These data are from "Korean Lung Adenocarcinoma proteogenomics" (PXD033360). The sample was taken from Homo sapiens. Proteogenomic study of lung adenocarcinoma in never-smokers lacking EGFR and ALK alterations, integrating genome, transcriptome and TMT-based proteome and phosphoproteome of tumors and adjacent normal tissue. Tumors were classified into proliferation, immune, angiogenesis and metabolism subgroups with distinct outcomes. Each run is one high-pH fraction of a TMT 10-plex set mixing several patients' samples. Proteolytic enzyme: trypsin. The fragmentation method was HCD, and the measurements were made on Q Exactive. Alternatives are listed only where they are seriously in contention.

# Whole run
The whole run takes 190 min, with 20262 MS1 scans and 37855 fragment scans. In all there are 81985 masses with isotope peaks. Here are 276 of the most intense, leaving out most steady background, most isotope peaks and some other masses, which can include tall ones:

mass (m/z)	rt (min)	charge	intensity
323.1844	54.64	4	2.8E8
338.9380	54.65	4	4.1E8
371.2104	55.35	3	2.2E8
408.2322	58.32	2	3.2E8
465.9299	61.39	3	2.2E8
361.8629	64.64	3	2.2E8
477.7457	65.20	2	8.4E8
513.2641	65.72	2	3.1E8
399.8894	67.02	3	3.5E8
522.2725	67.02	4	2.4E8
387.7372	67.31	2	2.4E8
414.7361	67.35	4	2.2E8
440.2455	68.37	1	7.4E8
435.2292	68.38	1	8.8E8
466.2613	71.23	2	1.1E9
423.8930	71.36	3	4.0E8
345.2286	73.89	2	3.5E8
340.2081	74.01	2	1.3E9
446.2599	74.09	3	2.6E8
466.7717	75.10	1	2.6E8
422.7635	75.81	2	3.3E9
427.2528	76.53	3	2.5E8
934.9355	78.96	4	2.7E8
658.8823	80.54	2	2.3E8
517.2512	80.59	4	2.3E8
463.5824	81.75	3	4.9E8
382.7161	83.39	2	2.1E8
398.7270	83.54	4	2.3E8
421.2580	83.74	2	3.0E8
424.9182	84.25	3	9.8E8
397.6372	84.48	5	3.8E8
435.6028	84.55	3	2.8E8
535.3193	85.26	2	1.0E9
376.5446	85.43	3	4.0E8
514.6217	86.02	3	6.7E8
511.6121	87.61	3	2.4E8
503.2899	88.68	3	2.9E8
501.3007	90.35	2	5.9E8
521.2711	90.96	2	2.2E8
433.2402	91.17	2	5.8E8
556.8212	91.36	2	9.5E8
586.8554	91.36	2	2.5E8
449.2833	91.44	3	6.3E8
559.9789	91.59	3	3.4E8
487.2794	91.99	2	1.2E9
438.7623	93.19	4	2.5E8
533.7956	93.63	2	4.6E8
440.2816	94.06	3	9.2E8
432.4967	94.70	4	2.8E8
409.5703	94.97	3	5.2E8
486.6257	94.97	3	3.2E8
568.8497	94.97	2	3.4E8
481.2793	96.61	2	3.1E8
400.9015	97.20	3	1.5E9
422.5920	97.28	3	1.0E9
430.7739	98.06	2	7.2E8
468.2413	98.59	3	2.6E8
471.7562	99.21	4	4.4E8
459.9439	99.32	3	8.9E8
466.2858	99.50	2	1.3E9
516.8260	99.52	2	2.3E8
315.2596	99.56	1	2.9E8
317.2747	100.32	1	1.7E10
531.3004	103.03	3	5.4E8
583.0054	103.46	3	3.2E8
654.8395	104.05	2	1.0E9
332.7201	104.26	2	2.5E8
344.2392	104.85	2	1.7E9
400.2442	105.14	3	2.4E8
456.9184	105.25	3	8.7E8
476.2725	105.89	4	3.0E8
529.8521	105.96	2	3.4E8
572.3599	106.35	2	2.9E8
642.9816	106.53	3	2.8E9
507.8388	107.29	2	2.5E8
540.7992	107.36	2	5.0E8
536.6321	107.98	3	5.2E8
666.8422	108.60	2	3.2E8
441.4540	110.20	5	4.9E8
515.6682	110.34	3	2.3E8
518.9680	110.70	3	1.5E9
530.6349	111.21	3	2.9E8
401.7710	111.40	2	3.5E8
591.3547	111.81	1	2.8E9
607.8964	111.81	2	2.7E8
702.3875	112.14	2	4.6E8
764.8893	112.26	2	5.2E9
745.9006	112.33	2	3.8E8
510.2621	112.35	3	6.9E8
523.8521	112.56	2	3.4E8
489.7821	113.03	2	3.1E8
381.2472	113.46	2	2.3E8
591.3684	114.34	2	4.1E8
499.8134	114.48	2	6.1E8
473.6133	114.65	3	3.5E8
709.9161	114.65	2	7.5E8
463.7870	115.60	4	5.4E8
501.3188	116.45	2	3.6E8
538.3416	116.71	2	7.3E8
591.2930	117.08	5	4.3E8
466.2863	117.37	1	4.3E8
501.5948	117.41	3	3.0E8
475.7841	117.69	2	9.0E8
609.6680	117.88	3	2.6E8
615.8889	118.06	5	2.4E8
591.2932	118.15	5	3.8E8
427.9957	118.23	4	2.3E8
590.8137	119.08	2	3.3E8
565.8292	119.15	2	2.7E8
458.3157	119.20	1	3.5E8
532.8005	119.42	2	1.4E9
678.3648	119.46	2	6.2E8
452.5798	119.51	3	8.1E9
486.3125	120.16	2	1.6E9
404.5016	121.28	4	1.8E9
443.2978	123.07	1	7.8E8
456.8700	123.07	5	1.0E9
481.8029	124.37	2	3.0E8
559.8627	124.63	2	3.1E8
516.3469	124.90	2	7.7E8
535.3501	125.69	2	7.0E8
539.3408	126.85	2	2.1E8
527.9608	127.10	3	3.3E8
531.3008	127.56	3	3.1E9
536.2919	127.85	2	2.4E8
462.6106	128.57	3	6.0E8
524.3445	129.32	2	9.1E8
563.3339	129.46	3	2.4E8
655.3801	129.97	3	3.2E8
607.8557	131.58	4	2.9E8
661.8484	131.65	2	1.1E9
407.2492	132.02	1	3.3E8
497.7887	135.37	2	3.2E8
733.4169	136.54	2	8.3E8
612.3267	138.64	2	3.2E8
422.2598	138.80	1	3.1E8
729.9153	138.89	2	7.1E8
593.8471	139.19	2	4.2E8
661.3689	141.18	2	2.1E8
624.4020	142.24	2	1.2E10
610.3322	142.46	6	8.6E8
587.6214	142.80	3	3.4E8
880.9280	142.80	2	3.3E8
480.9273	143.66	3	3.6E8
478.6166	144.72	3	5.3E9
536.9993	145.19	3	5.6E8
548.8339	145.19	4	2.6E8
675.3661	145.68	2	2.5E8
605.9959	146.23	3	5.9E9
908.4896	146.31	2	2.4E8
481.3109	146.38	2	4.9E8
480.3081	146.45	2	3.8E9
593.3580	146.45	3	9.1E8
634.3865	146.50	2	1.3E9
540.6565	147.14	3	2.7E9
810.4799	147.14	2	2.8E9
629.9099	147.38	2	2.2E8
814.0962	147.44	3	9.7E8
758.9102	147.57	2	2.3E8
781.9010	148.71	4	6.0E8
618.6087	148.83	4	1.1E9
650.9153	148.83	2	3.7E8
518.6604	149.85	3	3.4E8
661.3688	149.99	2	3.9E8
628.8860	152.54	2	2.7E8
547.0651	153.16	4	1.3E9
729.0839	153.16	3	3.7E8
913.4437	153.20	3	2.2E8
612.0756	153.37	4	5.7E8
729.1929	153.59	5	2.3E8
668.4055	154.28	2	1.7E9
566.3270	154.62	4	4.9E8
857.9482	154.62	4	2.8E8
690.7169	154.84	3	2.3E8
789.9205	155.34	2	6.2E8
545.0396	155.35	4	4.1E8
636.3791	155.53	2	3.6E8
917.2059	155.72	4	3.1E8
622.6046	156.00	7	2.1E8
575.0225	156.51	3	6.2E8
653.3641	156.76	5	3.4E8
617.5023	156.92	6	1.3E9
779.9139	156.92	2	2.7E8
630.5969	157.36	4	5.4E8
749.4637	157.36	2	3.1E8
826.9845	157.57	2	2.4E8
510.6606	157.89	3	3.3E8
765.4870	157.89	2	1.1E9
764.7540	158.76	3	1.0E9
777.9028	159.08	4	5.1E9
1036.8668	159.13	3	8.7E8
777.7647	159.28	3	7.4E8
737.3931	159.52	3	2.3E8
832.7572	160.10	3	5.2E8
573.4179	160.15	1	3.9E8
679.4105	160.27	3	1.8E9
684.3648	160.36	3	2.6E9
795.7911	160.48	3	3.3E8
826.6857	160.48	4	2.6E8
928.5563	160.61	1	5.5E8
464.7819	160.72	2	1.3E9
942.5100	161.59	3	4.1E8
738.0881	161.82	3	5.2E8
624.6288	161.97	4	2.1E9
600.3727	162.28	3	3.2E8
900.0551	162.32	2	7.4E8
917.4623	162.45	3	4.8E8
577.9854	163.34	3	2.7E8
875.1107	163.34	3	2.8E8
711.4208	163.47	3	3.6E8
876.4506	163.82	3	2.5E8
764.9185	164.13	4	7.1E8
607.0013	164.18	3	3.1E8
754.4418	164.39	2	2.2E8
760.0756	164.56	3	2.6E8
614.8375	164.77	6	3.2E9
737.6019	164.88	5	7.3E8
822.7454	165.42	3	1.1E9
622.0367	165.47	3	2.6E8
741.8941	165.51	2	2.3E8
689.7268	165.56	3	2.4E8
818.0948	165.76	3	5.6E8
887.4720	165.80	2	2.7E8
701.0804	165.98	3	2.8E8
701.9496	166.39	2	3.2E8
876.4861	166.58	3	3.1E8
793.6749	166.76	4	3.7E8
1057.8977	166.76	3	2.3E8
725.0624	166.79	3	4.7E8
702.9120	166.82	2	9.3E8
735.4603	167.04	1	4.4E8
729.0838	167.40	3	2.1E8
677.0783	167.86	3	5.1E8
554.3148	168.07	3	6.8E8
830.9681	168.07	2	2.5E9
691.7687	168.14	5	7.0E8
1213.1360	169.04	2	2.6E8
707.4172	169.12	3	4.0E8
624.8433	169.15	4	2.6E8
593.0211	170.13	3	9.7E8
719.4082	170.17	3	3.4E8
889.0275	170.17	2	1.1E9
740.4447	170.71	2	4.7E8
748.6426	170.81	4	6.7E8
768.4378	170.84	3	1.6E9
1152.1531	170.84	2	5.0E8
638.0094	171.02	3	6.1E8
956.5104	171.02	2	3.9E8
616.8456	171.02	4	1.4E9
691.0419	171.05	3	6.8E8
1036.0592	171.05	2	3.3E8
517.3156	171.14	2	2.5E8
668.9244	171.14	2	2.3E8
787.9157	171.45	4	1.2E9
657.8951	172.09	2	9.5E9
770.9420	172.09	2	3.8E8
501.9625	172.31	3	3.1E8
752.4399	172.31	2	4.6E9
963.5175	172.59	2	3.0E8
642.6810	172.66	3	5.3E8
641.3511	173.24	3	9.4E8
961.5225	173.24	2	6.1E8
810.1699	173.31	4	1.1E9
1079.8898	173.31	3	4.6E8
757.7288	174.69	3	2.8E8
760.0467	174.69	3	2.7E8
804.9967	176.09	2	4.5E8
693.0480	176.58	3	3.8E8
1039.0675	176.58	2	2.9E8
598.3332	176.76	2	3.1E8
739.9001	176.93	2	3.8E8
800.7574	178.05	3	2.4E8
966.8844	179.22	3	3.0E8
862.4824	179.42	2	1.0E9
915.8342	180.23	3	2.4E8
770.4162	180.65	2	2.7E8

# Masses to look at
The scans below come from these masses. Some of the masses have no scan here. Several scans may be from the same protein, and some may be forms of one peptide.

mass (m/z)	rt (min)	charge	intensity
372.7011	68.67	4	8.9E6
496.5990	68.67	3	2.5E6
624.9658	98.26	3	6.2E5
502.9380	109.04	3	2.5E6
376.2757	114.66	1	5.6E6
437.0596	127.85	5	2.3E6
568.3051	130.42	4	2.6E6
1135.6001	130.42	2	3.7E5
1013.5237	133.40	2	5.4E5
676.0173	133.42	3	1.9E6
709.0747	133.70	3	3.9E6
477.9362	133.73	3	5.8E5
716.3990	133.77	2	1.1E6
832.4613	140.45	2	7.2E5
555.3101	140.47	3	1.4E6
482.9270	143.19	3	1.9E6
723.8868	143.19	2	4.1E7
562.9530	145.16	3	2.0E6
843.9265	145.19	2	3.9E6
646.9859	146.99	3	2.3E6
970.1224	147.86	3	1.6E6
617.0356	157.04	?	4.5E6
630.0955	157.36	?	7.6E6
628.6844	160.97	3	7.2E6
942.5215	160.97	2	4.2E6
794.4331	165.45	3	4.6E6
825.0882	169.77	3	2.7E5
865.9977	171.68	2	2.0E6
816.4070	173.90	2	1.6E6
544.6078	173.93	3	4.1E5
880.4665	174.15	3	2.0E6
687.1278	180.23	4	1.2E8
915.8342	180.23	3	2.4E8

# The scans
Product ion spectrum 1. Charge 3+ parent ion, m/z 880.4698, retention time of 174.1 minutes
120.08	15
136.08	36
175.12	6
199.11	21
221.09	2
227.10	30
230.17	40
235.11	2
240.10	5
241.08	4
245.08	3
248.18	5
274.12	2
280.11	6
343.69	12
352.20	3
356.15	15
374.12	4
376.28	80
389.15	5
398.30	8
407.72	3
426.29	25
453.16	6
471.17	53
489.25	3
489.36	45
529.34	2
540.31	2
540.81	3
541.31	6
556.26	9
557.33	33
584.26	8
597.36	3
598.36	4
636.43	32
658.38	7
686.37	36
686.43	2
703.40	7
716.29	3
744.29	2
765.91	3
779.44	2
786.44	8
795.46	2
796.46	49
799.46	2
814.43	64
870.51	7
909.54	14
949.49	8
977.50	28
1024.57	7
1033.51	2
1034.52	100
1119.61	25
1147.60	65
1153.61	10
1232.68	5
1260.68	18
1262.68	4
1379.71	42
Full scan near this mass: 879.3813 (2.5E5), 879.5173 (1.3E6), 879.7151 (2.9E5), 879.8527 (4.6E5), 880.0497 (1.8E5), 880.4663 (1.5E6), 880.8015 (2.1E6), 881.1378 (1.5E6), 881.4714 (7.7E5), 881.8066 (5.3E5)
Candidate sequences:
1. (+229.16)-PVMEQYGLIPEEDIC(+57.02)FIK(+229.16) - 0.99
Protein: Deoxynucleoside triphosphate triphosphohydrolase SAMHD1 (SAMHD1, Q9Y3Z3)
Assignments:
* 376.28 = y1
* 489.36 = y2
* 636.43 = y3
* 796.46 = y4
* 909.54 = y5
* 1024.57 = y6
* 1153.61 = y7
* 1379.71 = y9
* 426.29 = b2
* 557.33 = b3
* 686.37 = b4
* 814.43 = b5
* 977.50 = b6
* 1034.52 = b7
* 1147.60 = b8
* 1260.68 = b9
* 779.44 = y4-NH3
* 1033.51 = y15-NH3 2+
* 398.30 = a2
* 529.34 = a3
* 658.38 = a4
* 786.44 = a5
* 949.49 = a6
* 1119.61 = a8
* 1232.68 = a9
* 199.11 = int PE-CO
* 221.09 = int YG
* 227.10 = int PE
* 245.08 = int ED
* 274.12 = int IC(+57.02)
* 356.15 = int PEE
* 374.12 = int EED
* 389.15 = int MEQ
* 471.17 = int PEED
* 584.26 = int PEEDI
* 744.29 = int PEEDIC(+57.02)
* 120.08 = imm F
* 136.08 = imm Y
* 230.17 = intact tag

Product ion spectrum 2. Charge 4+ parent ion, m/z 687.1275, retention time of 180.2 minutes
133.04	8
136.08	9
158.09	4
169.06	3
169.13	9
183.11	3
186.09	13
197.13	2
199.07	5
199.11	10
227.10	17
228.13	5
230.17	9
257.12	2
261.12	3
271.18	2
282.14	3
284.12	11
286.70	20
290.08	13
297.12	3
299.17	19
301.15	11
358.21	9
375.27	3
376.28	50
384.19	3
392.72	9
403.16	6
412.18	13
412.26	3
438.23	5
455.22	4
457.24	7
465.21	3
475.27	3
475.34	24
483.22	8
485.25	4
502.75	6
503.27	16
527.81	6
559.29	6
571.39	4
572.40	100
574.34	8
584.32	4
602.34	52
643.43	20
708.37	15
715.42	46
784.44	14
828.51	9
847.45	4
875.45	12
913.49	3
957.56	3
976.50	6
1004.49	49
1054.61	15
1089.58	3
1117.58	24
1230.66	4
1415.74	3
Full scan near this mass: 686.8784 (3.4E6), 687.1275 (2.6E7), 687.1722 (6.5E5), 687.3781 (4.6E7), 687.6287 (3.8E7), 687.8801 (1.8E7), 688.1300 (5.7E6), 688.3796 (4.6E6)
Candidate sequences:
1. (+229.16)-DGTVLC(+57.02)ELINALYPEGQAPVK(+229.16) - 0.99
Protein: Transgelin-2 (TAGLN2, P37802)
Assignments:
* 376.28 = y1
* 475.34 = y2
* 572.40 = y3
* 286.70 = y3 2+
* 643.43 = y4
* 828.51 = y6
* 957.56 = y7
* 1054.61 = y8
* 527.81 = y8 2+
* 503.27 = b3
* 602.34 = b4
* 715.42 = b5
* 875.45 = b6
* 1004.49 = b7
* 1117.58 = b8
* 1230.66 = b9
* 1415.74 = b11
* 485.25 = b3-H2O
* 584.32 = b4-H2O
* 475.27 = a3
* 574.34 = a4
* 847.45 = a6
* 976.50 = a7
* 1089.58 = a8
* 158.09 = int NA-CO
* 169.13 = int PV-CO
* 186.09 = int NA
* 197.13 = int PV
* 199.11 = int PE-CO
* 227.10 = int PE
* 228.13 = int IN
* 257.12 = int GQA
* 261.12 = int YP
* 284.12 = int PEG
* 290.08 = int C(+57.02)E
* 299.17 = int INA
* 403.16 = int LC(+57.02)E
* 412.18 = int PEGQ
* 412.26 = int LINA
* 483.22 = int PEGQA
* 133.04 = imm C(cam)
* 136.08 = imm Y
* 230.17 = intact tag

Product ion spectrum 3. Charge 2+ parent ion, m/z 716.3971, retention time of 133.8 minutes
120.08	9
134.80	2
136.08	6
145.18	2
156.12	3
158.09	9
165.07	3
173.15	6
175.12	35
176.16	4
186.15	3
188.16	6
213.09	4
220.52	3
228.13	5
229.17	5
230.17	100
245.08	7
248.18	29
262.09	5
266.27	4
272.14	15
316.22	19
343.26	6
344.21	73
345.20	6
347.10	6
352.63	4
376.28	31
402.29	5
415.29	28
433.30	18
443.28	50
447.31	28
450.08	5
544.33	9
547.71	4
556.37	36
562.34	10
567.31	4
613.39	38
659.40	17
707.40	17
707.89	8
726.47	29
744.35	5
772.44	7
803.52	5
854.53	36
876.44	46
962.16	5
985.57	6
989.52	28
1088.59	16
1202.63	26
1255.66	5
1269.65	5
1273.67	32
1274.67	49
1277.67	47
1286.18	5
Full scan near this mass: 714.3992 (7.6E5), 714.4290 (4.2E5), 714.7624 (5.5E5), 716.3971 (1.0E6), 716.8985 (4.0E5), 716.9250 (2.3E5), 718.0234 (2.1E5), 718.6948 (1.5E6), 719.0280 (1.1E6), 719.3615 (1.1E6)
Candidate sequences:
1. (+229.16)-NVIGLQMGTNR - 0.99
Protein: Transgelin-2 (TAGLN2, P37802)
Assignments:
* 175.12 = y1
* 876.44 = y8
* 989.52 = y9
* 1088.59 = y10
* 344.21 = b1
* 443.28 = b2
* 556.37 = b3
* 613.39 = b4
* 726.47 = b5
* 854.53 = b6
* 985.57 = b7
* 158.09 = y1-NH3
* 272.14 = y2-NH3
* 316.22 = a1
* 415.29 = a2
* 707.40 = parent-H2O 2+
* 707.89 = parent-NH3 2+
* 230.17 = intact tag

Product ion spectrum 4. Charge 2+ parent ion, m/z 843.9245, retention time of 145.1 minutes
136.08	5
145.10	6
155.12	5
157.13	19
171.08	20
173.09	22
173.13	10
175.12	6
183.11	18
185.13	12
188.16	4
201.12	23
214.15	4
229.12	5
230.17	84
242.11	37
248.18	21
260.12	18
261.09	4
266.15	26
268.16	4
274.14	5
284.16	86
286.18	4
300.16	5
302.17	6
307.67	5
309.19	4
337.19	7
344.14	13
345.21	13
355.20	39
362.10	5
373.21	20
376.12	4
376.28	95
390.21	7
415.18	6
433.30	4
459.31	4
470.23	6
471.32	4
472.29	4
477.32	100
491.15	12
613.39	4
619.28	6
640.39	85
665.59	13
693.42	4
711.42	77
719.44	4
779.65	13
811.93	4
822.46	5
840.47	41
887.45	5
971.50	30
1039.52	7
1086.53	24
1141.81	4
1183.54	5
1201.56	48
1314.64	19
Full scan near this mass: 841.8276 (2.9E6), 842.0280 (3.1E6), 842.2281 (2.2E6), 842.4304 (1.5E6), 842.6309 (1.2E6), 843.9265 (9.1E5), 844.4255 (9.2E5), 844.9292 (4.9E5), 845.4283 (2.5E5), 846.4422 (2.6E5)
Candidate sequences:
1. ISTAIDDMEAYTK(+229.16) - 0.99
Protein: Deoxynucleoside triphosphate triphosphohydrolase SAMHD1 (SAMHD1, Q9Y3Z3)
Assignments:
* 376.28 = y1
* 477.32 = y2
* 640.39 = y3
* 711.42 = y4
* 840.47 = y5
* 971.50 = y6
* 1086.53 = y7
* 1201.56 = y8
* 1314.64 = y9
* 201.12 = b2
* 302.17 = b3
* 373.21 = b4
* 459.31 = y2-H2O
* 693.42 = y4-H2O
* 822.46 = y5-H2O
* 1183.54 = y8-H2O
* 183.11 = b2-H2O
* 284.16 = b3-H2O
* 355.20 = b4-H2O
* 173.13 = a2
* 345.21 = a4
* 145.10 = int TA-CO
* 157.13 = int AI-CO
* 173.09 = int TA
* 185.13 = int AI
* 229.12 = int ID
* 242.11 = int STA-H2O
* 260.12 = int STA
* 261.09 = int ME
* 268.16 = int TAI-H2O
* 286.18 = int TAI
* 300.16 = int AID
* 344.14 = int IDD
* 362.10 = int DDM
* 376.12 = int DME
* 415.18 = int AIDD
* 491.15 = int DDME
* 136.08 = imm Y
* 230.17 = intact tag

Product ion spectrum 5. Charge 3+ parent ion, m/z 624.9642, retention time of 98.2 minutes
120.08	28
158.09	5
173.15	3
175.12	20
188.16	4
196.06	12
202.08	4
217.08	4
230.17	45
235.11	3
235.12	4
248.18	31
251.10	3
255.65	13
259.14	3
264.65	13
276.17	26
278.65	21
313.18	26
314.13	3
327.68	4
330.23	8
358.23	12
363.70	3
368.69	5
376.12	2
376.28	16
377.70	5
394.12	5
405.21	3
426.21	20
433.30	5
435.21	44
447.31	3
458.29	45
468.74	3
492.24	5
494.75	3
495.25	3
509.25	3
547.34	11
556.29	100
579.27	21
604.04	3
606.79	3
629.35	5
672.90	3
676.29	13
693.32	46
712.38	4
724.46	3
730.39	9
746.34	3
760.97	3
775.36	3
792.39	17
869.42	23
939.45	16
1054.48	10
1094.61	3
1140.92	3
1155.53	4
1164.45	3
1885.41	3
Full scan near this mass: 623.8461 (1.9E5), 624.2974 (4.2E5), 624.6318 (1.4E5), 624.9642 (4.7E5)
Candidate sequences:
1. (+229.16)-QM(+15.99)DPTDFVNSSETR as its M+1 isotope - 0.85
2. (+229.16)-QMDP(+15.99)TDFVNSSETR as its M+1 isotope - 0.05
The peaks do not settle the modification site.
Protein: Isoform 4 of CLIP-associating protein 1 (CLASP1, Q7Z460-4) (or a close relative)
Assignments (top candidate):
* 175.12 = y1
* 276.17 = y2
* 405.21 = y3
* 492.24 = y4
* 579.27 = y5
* 693.32 = y6
* 792.39 = y7
* 939.45 = y8
* 1054.48 = y9
* 1155.53 = y10
* 358.23 = b1
* 158.09 = y1-NH3
* 259.14 = y2-NH3
* 676.29 = y6-NH3
* 775.36 = y7-NH3
* 556.29 = b3-CH4SO
* 869.42 = b6-CH4SO
* 330.23 = a1
* 314.13 = int DPT
* 120.08 = imm F
* 230.17 = intact tag

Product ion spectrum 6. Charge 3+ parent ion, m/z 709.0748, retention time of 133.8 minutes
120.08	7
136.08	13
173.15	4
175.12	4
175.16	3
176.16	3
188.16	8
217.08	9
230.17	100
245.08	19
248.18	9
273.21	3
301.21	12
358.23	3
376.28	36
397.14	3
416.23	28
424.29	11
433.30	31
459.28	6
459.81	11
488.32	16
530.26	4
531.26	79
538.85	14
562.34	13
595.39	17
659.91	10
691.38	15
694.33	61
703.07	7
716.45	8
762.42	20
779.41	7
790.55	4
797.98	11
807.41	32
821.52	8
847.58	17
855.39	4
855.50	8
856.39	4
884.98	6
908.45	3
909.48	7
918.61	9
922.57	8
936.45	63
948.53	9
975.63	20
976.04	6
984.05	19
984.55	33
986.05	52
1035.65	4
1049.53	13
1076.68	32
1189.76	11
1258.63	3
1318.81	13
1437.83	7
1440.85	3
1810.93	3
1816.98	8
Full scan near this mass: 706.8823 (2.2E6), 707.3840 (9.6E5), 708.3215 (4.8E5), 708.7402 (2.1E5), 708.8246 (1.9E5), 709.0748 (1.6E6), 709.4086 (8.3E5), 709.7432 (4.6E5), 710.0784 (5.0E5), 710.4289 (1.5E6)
Candidate sequences:
1. (+229.16)-ADDYIEITGAGGK(+229.16)K(+229.16) - 0.99
Protein: Deoxynucleoside triphosphate triphosphohydrolase SAMHD1 (SAMHD1, Q9Y3Z3)
Assignments:
* 376.28 = y1
* 790.55 = y3
* 847.58 = y4
* 424.29 = y4 2+
* 918.61 = y5
* 459.81 = y5 2+
* 975.63 = y6
* 488.32 = y6 2+
* 1076.68 = y7
* 538.85 = y7 2+
* 1189.76 = y8
* 595.39 = y8 2+
* 1318.81 = y9
* 659.91 = y9 2+
* 716.45 = y10 2+
* 797.98 = y11 2+
* 855.50 = y12 2+
* 301.21 = b1
* 416.23 = b2
* 531.26 = b3
* 694.33 = b4
* 807.41 = b5
* 936.45 = b6
* 1049.53 = b7
* 273.21 = a1
* 779.41 = a5
* 908.45 = a6
* 703.07 = parent-H2O 3+
* 136.08 = imm Y
* 230.17 = intact tag

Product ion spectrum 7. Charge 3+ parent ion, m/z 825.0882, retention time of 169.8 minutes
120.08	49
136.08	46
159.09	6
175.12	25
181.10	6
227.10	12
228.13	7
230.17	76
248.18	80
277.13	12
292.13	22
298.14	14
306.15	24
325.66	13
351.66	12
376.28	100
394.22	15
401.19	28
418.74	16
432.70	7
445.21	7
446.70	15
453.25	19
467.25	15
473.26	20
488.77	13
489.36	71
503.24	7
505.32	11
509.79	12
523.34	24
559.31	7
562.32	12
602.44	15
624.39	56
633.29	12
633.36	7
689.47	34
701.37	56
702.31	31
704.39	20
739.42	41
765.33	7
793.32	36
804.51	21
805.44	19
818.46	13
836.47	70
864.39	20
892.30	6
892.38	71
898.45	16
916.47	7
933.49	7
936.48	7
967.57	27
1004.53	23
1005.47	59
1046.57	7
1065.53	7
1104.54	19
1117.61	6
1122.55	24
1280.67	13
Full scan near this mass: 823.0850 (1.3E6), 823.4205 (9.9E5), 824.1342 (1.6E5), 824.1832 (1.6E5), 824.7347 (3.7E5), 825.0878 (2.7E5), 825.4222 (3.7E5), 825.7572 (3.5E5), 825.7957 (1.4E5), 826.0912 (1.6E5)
Candidate sequences:
1. (+229.16)-GADC(+57.02)C(+57.02)VLVFDVTAPN(+0.98)TFK(+229.16) - 0.99
Protein: Ras-related protein Rab-7a (RAB7A, P51149)
Assignments:
* 376.28 = y1
* 523.34 = y2
* 624.39 = y3
* 739.42 = y4
* 836.47 = y5
* 418.74 = y5 2+
* 473.26 = b3
* 633.29 = b4
* 793.32 = b5
* 892.38 = b6
* 1005.47 = b7
* 1104.54 = b8
* 818.46 = y5-H2O
* 765.33 = a5
* 864.39 = a6
* 120.08 = imm F
* 230.17 = intact tag

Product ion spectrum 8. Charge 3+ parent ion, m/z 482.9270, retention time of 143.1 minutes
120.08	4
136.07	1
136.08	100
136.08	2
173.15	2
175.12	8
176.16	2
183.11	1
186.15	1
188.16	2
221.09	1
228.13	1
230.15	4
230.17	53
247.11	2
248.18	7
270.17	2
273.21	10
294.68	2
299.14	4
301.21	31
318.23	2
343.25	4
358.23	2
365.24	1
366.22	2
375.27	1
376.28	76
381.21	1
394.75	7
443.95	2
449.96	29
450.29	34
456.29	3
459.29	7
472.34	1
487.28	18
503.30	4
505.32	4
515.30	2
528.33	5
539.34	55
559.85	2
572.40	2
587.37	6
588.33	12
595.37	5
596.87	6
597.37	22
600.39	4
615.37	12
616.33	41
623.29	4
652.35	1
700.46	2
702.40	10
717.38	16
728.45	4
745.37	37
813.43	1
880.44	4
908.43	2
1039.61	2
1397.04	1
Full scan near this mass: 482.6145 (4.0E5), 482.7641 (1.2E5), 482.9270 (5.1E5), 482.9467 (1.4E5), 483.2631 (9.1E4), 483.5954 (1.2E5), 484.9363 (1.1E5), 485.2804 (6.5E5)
Candidate sequences:
1. (+229.16)-AWEEYYK(+229.16) - 0.99
Protein: Far upstream element-binding protein 1 (FUBP1, Q96AE4) (or a close relative)
Assignments:
* 376.28 = y1
* 539.34 = y2
* 270.17 = y2 2+
* 702.40 = y3
* 301.21 = b1
* 487.28 = b2
* 616.33 = b3
* 745.37 = b4
* 908.43 = b5
* 813.43 = y4-H2O
* 273.21 = a1
* 459.29 = a2
* 588.33 = a3
* 717.38 = a4
* 880.44 = a5
* 136.08 = imm Y
* 230.17 = intact tag

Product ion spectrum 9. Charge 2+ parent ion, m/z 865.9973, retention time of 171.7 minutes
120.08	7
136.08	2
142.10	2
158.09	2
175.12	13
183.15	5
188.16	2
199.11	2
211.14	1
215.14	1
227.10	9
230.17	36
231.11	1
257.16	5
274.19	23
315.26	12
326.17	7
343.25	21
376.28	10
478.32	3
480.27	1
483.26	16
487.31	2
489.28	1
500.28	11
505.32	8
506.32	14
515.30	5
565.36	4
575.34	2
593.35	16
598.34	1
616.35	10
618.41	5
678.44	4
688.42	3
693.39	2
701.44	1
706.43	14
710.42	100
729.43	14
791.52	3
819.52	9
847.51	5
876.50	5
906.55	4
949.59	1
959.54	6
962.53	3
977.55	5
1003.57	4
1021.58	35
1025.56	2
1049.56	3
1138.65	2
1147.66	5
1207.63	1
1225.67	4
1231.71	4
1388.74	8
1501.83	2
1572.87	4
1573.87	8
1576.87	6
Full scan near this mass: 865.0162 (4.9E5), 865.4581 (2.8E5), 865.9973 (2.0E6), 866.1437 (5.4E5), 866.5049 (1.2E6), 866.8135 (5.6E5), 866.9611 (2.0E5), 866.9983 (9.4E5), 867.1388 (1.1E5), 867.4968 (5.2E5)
Candidate sequences:
1. (+229.16)-LYSLLSDPIPEVR - 0.99
Protein: Regulatory-associated protein of mTOR (RPTOR, Q8N122)
Assignments:
* 175.12 = y1
* 274.19 = y2
* 500.28 = y4
* 710.42 = y6
* 1025.56 = y9
* 1138.65 = y10
* 1225.67 = y11
* 1388.74 = y12
* 343.25 = b1
* 506.32 = b2
* 593.35 = b3
* 706.43 = b4
* 819.52 = b5
* 906.55 = b6
* 1021.58 = b7
* 1231.71 = b9
* 158.09 = y1-NH3
* 257.16 = y2-NH3
* 483.26 = y4-NH3
* 693.39 = y6-NH3
* 575.34 = b3-H2O
* 688.42 = b4-H2O
* 1003.57 = b7-H2O
* 315.26 = a1
* 478.32 = a2
* 565.36 = a3
* 678.44 = a4
* 791.52 = a5
* 183.15 = int PI-CO
* 199.11 = int PE-CO
* 211.14 = int PI
* 227.10 = int PE
* 326.17 = int DPI
* 136.08 = imm Y
* 230.17 = intact tag

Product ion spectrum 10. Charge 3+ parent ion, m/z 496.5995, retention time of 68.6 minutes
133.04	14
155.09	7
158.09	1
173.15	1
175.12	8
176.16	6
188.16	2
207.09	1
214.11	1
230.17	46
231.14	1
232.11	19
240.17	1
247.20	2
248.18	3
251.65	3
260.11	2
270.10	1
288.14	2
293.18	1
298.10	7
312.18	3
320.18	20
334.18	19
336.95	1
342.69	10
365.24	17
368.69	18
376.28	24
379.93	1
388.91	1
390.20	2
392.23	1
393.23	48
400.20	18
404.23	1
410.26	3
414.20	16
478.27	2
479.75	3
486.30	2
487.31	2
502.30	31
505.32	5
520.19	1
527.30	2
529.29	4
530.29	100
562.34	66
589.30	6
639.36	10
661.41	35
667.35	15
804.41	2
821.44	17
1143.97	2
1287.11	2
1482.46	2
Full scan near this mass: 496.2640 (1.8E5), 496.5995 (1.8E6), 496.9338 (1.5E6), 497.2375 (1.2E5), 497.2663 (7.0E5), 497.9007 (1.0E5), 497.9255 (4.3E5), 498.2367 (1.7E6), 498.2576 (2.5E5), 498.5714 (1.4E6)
Candidate sequences:
1. (+229.16)-YHHC(+57.02)VGEK(+229.16) - 0.99
Protein: 5'(3')-deoxyribonucleotidase, cytosolic type (NT5C, Q8TCD5)
Assignments:
* 376.28 = y1
* 505.32 = y2
* 562.34 = y3
* 661.41 = y4
* 821.44 = y5
* 479.75 = y6 2+
* 393.23 = b1
* 530.29 = b2
* 667.35 = b3
* 334.18 = b3 2+
* 414.20 = b4 2+
* 487.31 = y2-H2O
* 804.41 = y5-NH3
* 365.24 = a1
* 502.30 = a2
* 639.36 = a3
* 232.11 = int C(+57.02)V-CO
* 260.11 = int C(+57.02)V
* 270.10 = int HC(+57.02)-CO
* 298.10 = int HC(+57.02)
* 133.04 = imm C(cam)
* 230.17 = intact tag

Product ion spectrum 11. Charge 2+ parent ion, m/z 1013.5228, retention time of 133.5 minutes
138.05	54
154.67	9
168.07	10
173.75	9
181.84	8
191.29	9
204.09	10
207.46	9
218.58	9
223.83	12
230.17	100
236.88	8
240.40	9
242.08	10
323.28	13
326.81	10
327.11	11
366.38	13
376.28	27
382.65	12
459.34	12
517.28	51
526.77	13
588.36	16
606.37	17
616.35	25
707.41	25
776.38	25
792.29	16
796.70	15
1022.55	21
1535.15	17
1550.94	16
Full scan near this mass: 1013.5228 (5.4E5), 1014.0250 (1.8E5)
Candidate sequences:
1. (+229.16)-ASEVC(+57.02)LDDTVTTEK(+229.16) - 0.99
Protein: Nischarin (NISCH, Q9Y2I1)
Assignments:
* 376.28 = y1
* 606.37 = y3
* 707.41 = y4
* 1022.55 = y7
* 517.28 = b3
* 616.35 = b4
* 776.38 = b5
* 588.36 = y3-H2O
* 230.17 = intact tag

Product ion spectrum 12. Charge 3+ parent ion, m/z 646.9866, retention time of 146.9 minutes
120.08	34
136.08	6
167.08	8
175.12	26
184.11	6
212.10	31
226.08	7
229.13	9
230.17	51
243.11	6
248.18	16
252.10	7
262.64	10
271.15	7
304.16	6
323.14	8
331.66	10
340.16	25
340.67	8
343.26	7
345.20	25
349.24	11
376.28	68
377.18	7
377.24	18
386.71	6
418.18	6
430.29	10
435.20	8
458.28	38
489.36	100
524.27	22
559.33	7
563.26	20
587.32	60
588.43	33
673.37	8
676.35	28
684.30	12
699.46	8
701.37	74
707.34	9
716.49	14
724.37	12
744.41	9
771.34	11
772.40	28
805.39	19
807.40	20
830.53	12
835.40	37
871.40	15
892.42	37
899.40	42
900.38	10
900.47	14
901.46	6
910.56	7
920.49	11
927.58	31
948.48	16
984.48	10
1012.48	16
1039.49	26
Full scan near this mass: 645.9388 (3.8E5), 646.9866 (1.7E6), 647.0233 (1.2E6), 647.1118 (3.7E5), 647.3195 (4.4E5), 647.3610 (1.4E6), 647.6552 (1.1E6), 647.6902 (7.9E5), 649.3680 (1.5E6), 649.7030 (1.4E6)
Candidate sequences:
1. (+229.16)-DLENAQFSEIQMER - 0.99
Protein: Thiol S-methyltransferase TMT1B (TMT1B, Q6UX53)
Assignments:
* 175.12 = y1
* 304.16 = y2
* 435.20 = y3
* 563.26 = y4
* 676.35 = y5
* 805.39 = y6
* 892.42 = y7
* 1039.49 = y8
* 345.20 = b1
* 458.28 = b2
* 587.32 = b3
* 701.37 = b4
* 772.40 = b5
* 418.18 = y3-NH3
* 430.29 = a2
* 559.33 = a3
* 673.37 = a4
* 744.41 = a5
* 120.08 = imm F
* 230.17 = intact tag
Likely co-fragmented peptide: (+229.16)-FM(+15.99)C(+57.02)SQLPNQVLK(+229.16), charge 3, m/z 647.02; its peaks: y1 376.28, y2 489.36, b2 524.27, y3 588.43, b3 684.30, y4 716.49, b4 771.34, y5 830.53, b5 899.40, y6 927.58, b6 1012.48

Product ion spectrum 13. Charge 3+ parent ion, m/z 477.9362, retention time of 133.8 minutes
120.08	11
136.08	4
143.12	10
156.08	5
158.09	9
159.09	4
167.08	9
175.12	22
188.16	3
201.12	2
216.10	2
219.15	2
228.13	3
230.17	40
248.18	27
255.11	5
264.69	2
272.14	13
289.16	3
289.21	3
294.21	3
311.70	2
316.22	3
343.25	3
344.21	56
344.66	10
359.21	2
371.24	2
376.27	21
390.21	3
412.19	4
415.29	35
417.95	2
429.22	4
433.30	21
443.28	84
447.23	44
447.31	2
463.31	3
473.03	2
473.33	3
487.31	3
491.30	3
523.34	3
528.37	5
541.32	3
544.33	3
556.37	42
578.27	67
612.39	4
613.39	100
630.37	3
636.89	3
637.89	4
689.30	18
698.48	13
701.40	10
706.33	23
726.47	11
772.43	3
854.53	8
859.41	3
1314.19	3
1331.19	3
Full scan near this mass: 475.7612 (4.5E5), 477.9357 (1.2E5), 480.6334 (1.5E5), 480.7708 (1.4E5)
The same neutral mass as scan 3, at another charge and at about the same time. The peaks in common include that scan's b1, b2, b3, b4, b5, b6 and y1.
Candidate sequences:
1. (+229.16)-NVIGLQMGTNR - 0.99
Protein: Transgelin-2 (TAGLN2, P37802)
Assignments:
* 175.12 = y1
* 289.16 = y2
* 390.21 = y3
* 447.23 = y4
* 578.27 = y5
* 706.33 = y6
* 344.21 = b1
* 443.28 = b2
* 556.37 = b3
* 613.39 = b4
* 726.47 = b5
* 854.53 = b6
* 158.09 = y1-NH3
* 272.14 = y2-NH3
* 429.22 = y4-H2O
* 689.30 = y6-NH3
* 344.66 = y6-H2O 2+
* 859.41 = y8-NH3
* 316.22 = a1
* 415.29 = a2
* 528.37 = a3
* 698.48 = a5
* 216.10 = int TN
* 230.17 = intact tag

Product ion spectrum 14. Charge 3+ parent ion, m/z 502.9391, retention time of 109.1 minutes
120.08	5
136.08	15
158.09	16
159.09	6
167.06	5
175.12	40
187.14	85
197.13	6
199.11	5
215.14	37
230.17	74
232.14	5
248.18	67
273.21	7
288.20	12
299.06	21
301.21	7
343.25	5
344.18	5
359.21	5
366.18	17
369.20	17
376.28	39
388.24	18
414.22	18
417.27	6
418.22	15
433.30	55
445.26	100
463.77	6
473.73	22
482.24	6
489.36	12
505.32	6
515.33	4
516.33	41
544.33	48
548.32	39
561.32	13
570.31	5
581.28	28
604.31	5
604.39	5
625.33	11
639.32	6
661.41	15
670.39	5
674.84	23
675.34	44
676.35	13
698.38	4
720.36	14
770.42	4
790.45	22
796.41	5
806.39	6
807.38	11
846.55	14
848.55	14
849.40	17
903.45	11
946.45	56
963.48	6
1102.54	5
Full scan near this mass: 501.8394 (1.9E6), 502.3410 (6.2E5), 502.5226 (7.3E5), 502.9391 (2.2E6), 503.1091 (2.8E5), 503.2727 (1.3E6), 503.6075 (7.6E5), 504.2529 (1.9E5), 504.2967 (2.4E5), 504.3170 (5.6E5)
Candidate sequences:
1. (+229.16)-ASGVPERYWGR - 0.99
Protein: Tubulin--tyrosine ligase-like protein 12 (TTLL12, Q14166)
Assignments:
* 175.12 = y1
* 232.14 = y2
* 418.22 = y3
* 581.28 = y4
* 369.20 = y5 2+
* 963.48 = y7
* 482.24 = y7 2+
* 301.21 = b1
* 388.24 = b2
* 445.26 = b3
* 544.33 = b4
* 770.42 = b6
* 463.77 = b7 2+
* 158.09 = y1-NH3
* 720.36 = y5-NH3
* 849.40 = y6-NH3
* 946.45 = y7-NH3
* 473.73 = y7-NH3 2+
* 1102.54 = y9-NH3
* 273.21 = a1
* 417.27 = a3
* 516.33 = a4
* 136.08 = imm Y
* 159.09 = imm W
* 230.17 = intact tag

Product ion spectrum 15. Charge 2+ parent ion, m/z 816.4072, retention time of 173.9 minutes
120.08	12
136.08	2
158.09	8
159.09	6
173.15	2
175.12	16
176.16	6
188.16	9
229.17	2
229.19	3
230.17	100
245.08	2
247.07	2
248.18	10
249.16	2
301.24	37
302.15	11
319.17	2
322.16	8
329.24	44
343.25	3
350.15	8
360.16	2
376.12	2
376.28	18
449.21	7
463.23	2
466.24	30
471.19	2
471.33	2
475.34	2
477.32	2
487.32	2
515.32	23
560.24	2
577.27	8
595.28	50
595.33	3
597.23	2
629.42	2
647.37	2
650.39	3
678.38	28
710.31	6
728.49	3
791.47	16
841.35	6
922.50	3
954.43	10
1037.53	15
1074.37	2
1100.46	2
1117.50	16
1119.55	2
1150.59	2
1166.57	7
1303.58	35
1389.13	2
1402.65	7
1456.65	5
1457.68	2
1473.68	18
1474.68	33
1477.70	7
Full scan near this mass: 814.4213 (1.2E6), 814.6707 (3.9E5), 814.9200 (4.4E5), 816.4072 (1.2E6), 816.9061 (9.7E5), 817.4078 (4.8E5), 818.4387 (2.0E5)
Candidate sequences:
1. (+229.16)-VWYIMDEFGSR - 0.99
Protein: Tubulin--tyrosine ligase-like protein 12 (TTLL12, Q14166)
Assignments:
* 175.12 = y1
* 319.17 = y3
* 466.24 = y4
* 595.28 = y5
* 710.31 = y6
* 841.35 = y7
* 954.43 = y8
* 1117.50 = y9
* 1303.58 = y10
* 329.24 = b1
* 515.32 = b2
* 678.38 = b3
* 791.47 = b4
* 922.50 = b5
* 1037.53 = b6
* 1166.57 = b7
* 158.09 = y1-NH3
* 302.15 = y3-NH3
* 449.21 = y4-NH3
* 577.27 = y5-H2O
* 301.24 = a1
* 487.32 = a2
* 650.39 = a3
* 245.08 = int DE
* 247.07 = int MD
* 322.16 = int WY-CO
* 350.15 = int WY
* 360.16 = int IMD
* 376.12 = int MDE
* 463.23 = int WYI
* 120.08 = imm F
* 136.08 = imm Y
* 159.09 = imm W
* 230.17 = intact tag

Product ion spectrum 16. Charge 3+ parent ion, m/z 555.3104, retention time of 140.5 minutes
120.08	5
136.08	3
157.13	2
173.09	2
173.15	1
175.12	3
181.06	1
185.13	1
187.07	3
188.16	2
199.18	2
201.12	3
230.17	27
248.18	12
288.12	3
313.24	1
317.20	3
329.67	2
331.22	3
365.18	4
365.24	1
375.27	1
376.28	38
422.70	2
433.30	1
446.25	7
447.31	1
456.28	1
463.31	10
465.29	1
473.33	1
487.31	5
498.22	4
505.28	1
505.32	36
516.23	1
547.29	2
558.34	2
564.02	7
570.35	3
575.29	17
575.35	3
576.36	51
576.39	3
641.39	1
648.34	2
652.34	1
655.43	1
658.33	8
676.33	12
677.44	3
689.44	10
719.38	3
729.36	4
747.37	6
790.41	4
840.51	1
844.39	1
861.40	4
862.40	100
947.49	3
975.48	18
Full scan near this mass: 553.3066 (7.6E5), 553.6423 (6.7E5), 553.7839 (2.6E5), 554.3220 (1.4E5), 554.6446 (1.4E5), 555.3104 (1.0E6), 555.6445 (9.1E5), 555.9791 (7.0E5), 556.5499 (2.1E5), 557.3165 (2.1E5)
Candidate sequences:
1. (+229.16)-SEETADLLAEK(+229.16) - 0.99
Protein: Merlin (NF2, P35240)
Assignments:
* 376.28 = y1
* 505.32 = y2
* 576.36 = y3
* 689.44 = y4
* 317.20 = b1
* 446.25 = b2
* 575.29 = b3
* 676.33 = b4
* 747.37 = b5
* 862.40 = b6
* 975.48 = b7
* 487.31 = y2-H2O
* 558.34 = y3-H2O
* 658.33 = b4-H2O
* 729.36 = b5-H2O
* 844.39 = b6-H2O
* 547.29 = a3
* 648.34 = a4
* 719.38 = a5
* 947.49 = a7
* 157.13 = int LA-CO
* 173.09 = int TA
* 185.13 = int LA
* 187.07 = int AD
* 288.12 = int TAD
* 230.17 = intact tag

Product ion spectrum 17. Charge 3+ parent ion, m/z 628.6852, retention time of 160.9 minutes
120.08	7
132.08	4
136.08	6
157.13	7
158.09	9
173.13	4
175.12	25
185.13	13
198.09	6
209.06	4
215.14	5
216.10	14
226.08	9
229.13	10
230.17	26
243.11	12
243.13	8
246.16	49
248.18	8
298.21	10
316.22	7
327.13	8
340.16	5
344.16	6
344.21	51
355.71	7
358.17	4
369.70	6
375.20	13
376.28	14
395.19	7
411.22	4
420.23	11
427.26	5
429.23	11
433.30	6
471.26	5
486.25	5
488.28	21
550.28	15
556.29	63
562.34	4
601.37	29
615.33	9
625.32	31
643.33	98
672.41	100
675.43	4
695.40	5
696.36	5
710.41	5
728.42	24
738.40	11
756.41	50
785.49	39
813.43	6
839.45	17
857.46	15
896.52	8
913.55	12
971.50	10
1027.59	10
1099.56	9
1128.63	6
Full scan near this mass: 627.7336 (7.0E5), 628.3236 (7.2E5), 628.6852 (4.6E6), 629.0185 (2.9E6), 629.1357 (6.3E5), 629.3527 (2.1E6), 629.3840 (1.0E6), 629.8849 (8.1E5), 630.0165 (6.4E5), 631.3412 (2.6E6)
Candidate sequences:
1. (+229.16)-NPDSITNQIALLEAR - 0.99
Protein: Structural maintenance of chromosomes protein 4 (SMC4, Q9NTJ3)
Assignments:
* 175.12 = y1
* 246.16 = y2
* 375.20 = y3
* 488.28 = y4
* 601.37 = y5
* 672.41 = y6
* 785.49 = y7
* 913.55 = y8
* 1027.59 = y9
* 1128.63 = y10
* 344.21 = b1
* 556.29 = b3
* 643.33 = b4
* 756.41 = b5
* 857.46 = b6
* 971.50 = b7
* 1099.56 = b8
* 158.09 = y1-NH3
* 229.13 = y2-NH3
* 358.17 = y3-NH3
* 471.26 = y4-NH3
* 896.52 = y8-NH3
* 625.32 = b4-H2O
* 738.40 = b5-H2O
* 839.45 = b6-H2O
* 316.22 = a1
* 615.33 = a4
* 728.42 = a5
* 157.13 = int IA-CO
* 185.13 = int IA
* 198.09 = int TN-H2O
* 215.14 = int IT
* 216.10 = int TN
* 243.11 = int NQ
* 243.13 = int LE
* 298.21 = int IAL
* 344.16 = int TNQ
* 427.26 = int ALLE
* 230.17 = intact tag

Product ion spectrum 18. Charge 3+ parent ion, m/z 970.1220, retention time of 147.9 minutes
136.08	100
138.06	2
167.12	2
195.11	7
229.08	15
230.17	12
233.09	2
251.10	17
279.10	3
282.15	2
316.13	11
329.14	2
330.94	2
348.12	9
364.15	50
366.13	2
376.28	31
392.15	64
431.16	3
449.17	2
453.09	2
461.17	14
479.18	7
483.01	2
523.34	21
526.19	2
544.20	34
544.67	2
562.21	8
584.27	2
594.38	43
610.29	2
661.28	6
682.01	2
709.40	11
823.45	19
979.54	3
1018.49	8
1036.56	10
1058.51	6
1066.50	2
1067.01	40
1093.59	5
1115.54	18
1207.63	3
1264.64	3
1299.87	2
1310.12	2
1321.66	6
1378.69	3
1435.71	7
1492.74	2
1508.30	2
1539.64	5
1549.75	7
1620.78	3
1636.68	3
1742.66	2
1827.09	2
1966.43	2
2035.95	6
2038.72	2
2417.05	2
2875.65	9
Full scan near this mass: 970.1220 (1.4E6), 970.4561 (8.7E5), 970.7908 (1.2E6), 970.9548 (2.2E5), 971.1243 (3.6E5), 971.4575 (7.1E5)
Candidate sequences:
1. (+42.01)-ADYSTVPPPSSGSAGGGGGGGGGGGVNDAFK(+229.16) - 0.99
Protein: Far upstream element-binding protein 1 (FUBP1, Q96AE4)
Assignments:
* 376.28 = y1
* 523.34 = y2
* 594.38 = y3
* 709.40 = y4
* 823.45 = y5
* 979.54 = y7
* 1036.56 = y8
* 1093.59 = y9
* 1207.63 = y11
* 1264.64 = y12
* 1321.66 = y13
* 1378.69 = y14
* 1435.71 = y15
* 1492.74 = y16
* 1549.75 = y17
* 1620.78 = y18
* 2035.95 = y23
* 1018.49 = y23 2+
* 1067.01 = y24 2+
* 1115.54 = y25 2+
* 229.08 = b2
* 392.15 = b3
* 479.18 = b4
* 1058.51 = y24-NH3 2+
* 461.17 = b4-H2O
* 562.21 = b5-H2O
* 661.28 = b6-H2O
* 364.15 = a3
* 167.12 = int PP-CO
* 195.11 = int PP
* 233.09 = int YS-H2O
* 251.10 = int YS
* 279.10 = int DY
* 282.15 = int PPS
* 329.14 = int VND
* 348.12 = int DYS-H2O
* 366.13 = int DYS
* 136.08 = imm Y
* 230.17 = intact tag

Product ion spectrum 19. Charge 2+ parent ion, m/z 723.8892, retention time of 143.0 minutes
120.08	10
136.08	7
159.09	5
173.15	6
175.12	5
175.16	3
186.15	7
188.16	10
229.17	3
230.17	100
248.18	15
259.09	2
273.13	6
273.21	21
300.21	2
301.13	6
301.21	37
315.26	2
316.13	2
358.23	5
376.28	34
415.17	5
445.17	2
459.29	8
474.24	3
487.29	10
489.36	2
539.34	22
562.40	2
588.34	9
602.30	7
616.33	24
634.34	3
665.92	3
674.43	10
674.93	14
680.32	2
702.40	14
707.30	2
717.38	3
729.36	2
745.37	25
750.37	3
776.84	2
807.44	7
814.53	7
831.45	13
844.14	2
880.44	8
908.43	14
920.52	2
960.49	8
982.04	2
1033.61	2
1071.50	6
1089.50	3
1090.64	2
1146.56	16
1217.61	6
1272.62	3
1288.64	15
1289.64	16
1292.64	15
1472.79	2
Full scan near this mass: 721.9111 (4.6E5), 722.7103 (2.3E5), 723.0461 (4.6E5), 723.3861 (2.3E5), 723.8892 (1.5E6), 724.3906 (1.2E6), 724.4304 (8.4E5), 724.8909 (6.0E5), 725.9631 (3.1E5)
Same neutral mass as scan 8, at another charge and at about the same time. Shared peaks include scan 8's b1, b2, b3, b4, b5, y1, y2 and y3.
Candidate sequences:
1. (+229.16)-AWEEYYK(+229.16) - 0.99
Protein: Far upstream element-binding protein 1 (FUBP1, Q96AE4) (or a close relative)
Assignments:
* 376.28 = y1
* 539.34 = y2
* 702.40 = y3
* 831.45 = y4
* 960.49 = y5
* 1146.56 = y6
* 301.21 = b1
* 487.29 = b2
* 616.33 = b3
* 745.37 = b4
* 908.43 = b5
* 1071.50 = b6
* 273.21 = a1
* 459.29 = a2
* 588.34 = a3
* 717.38 = a4
* 880.44 = a5
* 259.09 = int EE
* 316.13 = int WE
* 445.17 = int WEE
* 136.08 = imm Y
* 159.09 = imm W
* 230.17 = intact tag

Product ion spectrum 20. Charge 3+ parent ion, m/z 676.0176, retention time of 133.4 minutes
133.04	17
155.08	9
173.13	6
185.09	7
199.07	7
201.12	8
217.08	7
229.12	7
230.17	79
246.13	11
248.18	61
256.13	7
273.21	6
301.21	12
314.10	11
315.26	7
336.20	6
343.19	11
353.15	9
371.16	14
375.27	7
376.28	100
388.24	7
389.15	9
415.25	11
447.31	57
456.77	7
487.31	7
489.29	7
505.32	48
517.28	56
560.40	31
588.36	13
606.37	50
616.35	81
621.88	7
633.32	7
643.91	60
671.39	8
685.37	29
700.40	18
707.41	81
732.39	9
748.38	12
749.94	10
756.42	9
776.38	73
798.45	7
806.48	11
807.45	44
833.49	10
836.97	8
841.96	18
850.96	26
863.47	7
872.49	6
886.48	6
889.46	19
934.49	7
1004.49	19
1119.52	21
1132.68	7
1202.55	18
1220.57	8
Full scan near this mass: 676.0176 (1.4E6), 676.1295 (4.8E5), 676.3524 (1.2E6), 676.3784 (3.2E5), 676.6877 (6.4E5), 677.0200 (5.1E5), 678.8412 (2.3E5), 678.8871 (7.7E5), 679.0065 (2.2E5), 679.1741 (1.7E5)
The same neutral mass as scan 11, at another charge and at about the same time. The peaks in common include that scan's b3, b4, b5, y1, y3 and y4.
Candidate sequences:
1. (+229.16)-ASEVC(+57.02)LDDTVTTEK(+229.16) - 0.99
Protein: Nischarin (NISCH, Q9Y2I1)
Assignments:
* 376.28 = y1
* 505.32 = y2
* 606.37 = y3
* 707.41 = y4
* 806.48 = y5
* 301.21 = b1
* 388.24 = b2
* 517.28 = b3
* 616.35 = b4
* 776.38 = b5
* 889.46 = b6
* 1004.49 = b7
* 1119.52 = b8
* 1220.57 = b9
* 487.31 = y2-H2O
* 588.36 = y3-H2O
* 1202.55 = b9-H2O
* 273.21 = a1
* 489.29 = a3
* 748.38 = a5
* 173.13 = int TV-CO
* 199.07 = int SE-H2O
* 201.12 = int TV
* 217.08 = int SE
* 229.12 = int EV
* 389.15 = int EVC(+57.02)
* 133.04 = imm C(cam)
* 230.17 = intact tag

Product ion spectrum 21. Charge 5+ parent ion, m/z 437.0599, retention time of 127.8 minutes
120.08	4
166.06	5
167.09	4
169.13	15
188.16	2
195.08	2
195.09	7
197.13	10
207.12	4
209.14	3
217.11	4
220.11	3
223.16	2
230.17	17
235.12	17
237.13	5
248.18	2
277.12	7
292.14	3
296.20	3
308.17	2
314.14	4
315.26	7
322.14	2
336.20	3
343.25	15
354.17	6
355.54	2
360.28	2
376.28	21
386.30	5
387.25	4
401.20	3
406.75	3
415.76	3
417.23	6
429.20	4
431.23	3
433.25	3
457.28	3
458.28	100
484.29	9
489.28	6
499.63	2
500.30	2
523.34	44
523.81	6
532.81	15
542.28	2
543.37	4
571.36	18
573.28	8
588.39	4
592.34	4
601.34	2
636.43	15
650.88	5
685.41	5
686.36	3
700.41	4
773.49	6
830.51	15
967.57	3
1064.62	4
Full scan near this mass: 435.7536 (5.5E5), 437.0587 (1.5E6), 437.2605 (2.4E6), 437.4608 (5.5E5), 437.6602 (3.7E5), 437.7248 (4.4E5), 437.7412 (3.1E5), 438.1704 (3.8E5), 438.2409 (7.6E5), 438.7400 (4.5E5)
Candidate sequences:
1. (+229.16)-LDINPVVHPHGHIFK(+229.16) - 0.99
Protein: Tubulin--tyrosine ligase-like protein 12 (TTLL12, Q14166)
Assignments:
* 376.28 = y1
* 523.34 = y2
* 636.43 = y3
* 773.49 = y4
* 387.25 = y4 2+
* 830.51 = y5
* 415.76 = y5 2+
* 967.57 = y6
* 484.29 = y6 2+
* 1064.62 = y7
* 532.81 = y7 2+
* 355.54 = y7 3+
* 601.34 = y8 2+
* 650.88 = y9 2+
* 700.41 = y10 2+
* 499.63 = y11 3+
* 343.25 = b1
* 458.28 = b2
* 571.36 = b3
* 685.41 = b4
* 315.26 = a1
* 543.37 = a3
* 167.09 = int HG-CO
* 169.13 = int PV-CO
* 195.09 = int HG
* 197.13 = int PV
* 207.12 = int HP-CO
* 209.14 = int VH-CO
* 235.12 = int HP
* 237.13 = int VH
* 292.14 = int PHG
* 296.20 = int PVV
* 308.17 = int GHI
* 336.20 = int VVH
* 429.20 = int HPHG
* 433.25 = int PVVH
* 542.28 = int PHGHI
* 120.08 = imm F
* 230.17 = intact tag

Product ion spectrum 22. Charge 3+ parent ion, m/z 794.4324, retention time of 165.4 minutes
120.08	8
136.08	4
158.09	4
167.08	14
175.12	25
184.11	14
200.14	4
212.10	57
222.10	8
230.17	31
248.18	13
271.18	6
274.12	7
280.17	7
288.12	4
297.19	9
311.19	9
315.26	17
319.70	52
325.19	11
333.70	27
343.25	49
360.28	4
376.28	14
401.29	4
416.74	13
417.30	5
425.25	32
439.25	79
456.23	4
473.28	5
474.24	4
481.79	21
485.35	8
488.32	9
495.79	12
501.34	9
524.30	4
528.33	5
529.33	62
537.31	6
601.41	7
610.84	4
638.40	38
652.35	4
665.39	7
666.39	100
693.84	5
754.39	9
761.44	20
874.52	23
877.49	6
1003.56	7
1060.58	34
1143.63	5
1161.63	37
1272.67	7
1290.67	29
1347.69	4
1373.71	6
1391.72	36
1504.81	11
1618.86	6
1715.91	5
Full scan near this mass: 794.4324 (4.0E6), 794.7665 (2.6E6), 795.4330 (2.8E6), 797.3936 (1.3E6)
Candidate sequences:
1. (+229.16)-IWHPNITETGEIC(+57.02)LSLLR - 0.99
Protein: NEDD8-conjugating enzyme UBE2F (UBE2F, Q969M7)
Assignments:
* 175.12 = y1
* 401.29 = y3
* 488.32 = y4
* 601.41 = y5
* 761.44 = y6
* 874.52 = y7
* 1003.56 = y8
* 1060.58 = y9
* 1161.63 = y10
* 1290.67 = y11
* 1391.72 = y12
* 1504.81 = y13
* 1618.86 = y14
* 1715.91 = y15
* 343.25 = b1
* 529.33 = b2
* 666.39 = b3
* 333.70 = b3 2+
* 877.49 = b5
* 439.25 = b5 2+
* 495.79 = b6 2+
* 610.84 = b8 2+
* 754.39 = b11 2+
* 158.09 = y1-NH3
* 271.18 = y2-NH3
* 1143.63 = y10-H2O
* 1272.67 = y11-H2O
* 1373.71 = y12-H2O
* 537.31 = b7-H2O 2+
* 652.35 = b9-H2O 2+
* 315.26 = a1
* 501.34 = a2
* 638.40 = a3
* 184.11 = int PN-CO
* 212.10 = int PN
* 274.12 = int IC(+57.02)
* 288.12 = int ETG
* 325.19 = int PNI
* 474.24 = int IC(+57.02)LS
* 230.17 = intact tag

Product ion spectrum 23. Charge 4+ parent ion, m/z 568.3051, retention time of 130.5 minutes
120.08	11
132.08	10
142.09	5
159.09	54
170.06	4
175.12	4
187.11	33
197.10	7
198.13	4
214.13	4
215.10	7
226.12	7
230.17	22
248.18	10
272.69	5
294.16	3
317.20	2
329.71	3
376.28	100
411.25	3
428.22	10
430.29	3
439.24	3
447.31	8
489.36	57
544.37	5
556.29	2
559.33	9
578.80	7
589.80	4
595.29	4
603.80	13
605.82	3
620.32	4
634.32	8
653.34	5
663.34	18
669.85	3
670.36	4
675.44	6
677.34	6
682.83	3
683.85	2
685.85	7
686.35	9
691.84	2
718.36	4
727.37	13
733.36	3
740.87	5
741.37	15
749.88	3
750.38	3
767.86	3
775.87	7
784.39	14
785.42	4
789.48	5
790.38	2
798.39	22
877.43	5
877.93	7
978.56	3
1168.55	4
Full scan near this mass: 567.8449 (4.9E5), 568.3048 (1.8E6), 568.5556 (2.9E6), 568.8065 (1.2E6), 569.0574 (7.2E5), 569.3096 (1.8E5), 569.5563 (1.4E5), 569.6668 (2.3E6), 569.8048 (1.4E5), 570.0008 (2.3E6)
Candidate sequences:
1. DVGRPQPGRENFQNWLK(+229.16) - 0.99
Protein: Transgelin-2 (TAGLN2, P37802)
Assignments:
* 376.28 = y1
* 489.36 = y2
* 675.44 = y3
* 789.48 = y4
* 215.10 = b2
* 428.22 = b4
* 653.34 = b6
* 603.80 = b11 2+
* 677.34 = b12 2+
* 741.37 = b13 2+
* 798.39 = b14 2+
* 329.71 = y3-NH3 2+
* 733.36 = b7-NH3
* 790.38 = b8-NH3
* 595.29 = b11-NH3 2+
* 187.11 = a2
* 214.13 = int GR
* 226.12 = int PQ
* 439.24 = int GRPQ
* 120.08 = imm F
* 159.09 = imm W
* 230.17 = intact tag

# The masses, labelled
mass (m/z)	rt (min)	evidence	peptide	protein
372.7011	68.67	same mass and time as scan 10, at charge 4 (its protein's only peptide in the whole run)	(+229.16)-YHHC(+57.02)VGEK(+229.16)	NT5C (rests on one peptide)
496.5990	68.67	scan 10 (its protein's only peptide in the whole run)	(+229.16)-YHHC(+57.02)VGEK(+229.16)	NT5C (rests on one peptide)
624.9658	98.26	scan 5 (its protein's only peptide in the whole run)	(+229.16)-QM(+15.99)DPTDFVNSSETR as its M+1 isotope (site uncertain)	CLASP1 (or a close relative) (rests on one peptide)
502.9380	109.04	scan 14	(+229.16)-ASGVPERYWGR	TTLL12
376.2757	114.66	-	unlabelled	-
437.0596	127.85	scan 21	(+229.16)-LDINPVVHPHGHIFK(+229.16)	TTLL12
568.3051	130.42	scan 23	DVGRPQPGRENFQNWLK(+229.16)	TAGLN2
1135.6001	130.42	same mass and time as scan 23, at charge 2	DVGRPQPGRENFQNWLK(+229.16)	TAGLN2
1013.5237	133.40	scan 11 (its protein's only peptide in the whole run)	(+229.16)-ASEVC(+57.02)LDDTVTTEK(+229.16)	NISCH (rests on one peptide)
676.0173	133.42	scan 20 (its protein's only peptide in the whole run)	(+229.16)-ASEVC(+57.02)LDDTVTTEK(+229.16)	NISCH (rests on one peptide)
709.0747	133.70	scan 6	(+229.16)-ADDYIEITGAGGK(+229.16)K(+229.16)	SAMHD1
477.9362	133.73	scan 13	(+229.16)-NVIGLQMGTNR	TAGLN2
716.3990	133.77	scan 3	(+229.16)-NVIGLQMGTNR	TAGLN2
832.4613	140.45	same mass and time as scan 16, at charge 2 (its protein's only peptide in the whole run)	(+229.16)-SEETADLLAEK(+229.16)	NF2 (rests on one peptide)
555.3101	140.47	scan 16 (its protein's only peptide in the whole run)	(+229.16)-SEETADLLAEK(+229.16)	NF2 (rests on one peptide)
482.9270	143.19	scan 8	(+229.16)-AWEEYYK(+229.16)	FUBP1 (or a close relative)
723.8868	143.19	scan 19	(+229.16)-AWEEYYK(+229.16)	FUBP1 (or a close relative)
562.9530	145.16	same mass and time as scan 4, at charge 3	ISTAIDDMEAYTK(+229.16)	SAMHD1
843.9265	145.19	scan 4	ISTAIDDMEAYTK(+229.16)	SAMHD1
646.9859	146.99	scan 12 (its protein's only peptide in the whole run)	(+229.16)-DLENAQFSEIQMER	TMT1B (rests on one peptide)
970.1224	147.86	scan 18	(+42.01)-ADYSTVPPPSSGSAGGGGGGGGGGGVNDAFK(+229.16)	FUBP1
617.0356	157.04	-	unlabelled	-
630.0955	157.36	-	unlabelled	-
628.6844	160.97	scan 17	(+229.16)-NPDSITNQIALLEAR	SMC4
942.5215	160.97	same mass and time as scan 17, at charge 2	(+229.16)-NPDSITNQIALLEAR	SMC4
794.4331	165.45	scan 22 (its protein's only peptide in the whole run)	(+229.16)-IWHPNITETGEIC(+57.02)LSLLR	UBE2F (rests on one peptide)
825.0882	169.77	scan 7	(+229.16)-GADC(+57.02)C(+57.02)VLVFDVTAPN(+0.98)TFK(+229.16)	RAB7A
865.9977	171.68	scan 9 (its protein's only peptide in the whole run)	(+229.16)-LYSLLSDPIPEVR	RPTOR (rests on one peptide)
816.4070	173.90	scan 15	(+229.16)-VWYIMDEFGSR	TTLL12
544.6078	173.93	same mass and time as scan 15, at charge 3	(+229.16)-VWYIMDEFGSR	TTLL12
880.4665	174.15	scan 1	(+229.16)-PVMEQYGLIPEEDIC(+57.02)FIK(+229.16)	SAMHD1
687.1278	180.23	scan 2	(+229.16)-DGTVLC(+57.02)ELINALYPEGQAPVK(+229.16)	TAGLN2
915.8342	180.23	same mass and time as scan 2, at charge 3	(+229.16)-DGTVLC(+57.02)ELINALYPEGQAPVK(+229.16)	TAGLN2

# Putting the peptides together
- Scans 1, 4 and 6: 3 peptides of Deoxynucleoside triphosphate triphosphohydrolase SAMHD1 (SAMHD1, Q9Y3Z3). These scans cover residues 252-269, 393-406 and 409-421 of its 626 residues.
- Scans 2, 3, 13 and 23: 3 peptides of Transgelin-2 (TAGLN2, P37802). These scans cover residues 41-78 and 172-182 of its 199 residues.
- Scans 8, 18 and 19: 2 peptides of Far upstream element-binding protein 1 (FUBP1, Q96AE4). These scans cover residues 2-32 and 585-591 of its 644 residues. 1 of the peptides could also come from a close relative.
- Scans 14, 15 and 21: 3 peptides of Tubulin--tyrosine ligase-like protein 12 (TTLL12, Q14166). These scans cover residues 41-51, 190-200 and 292-306 of its 644 residues.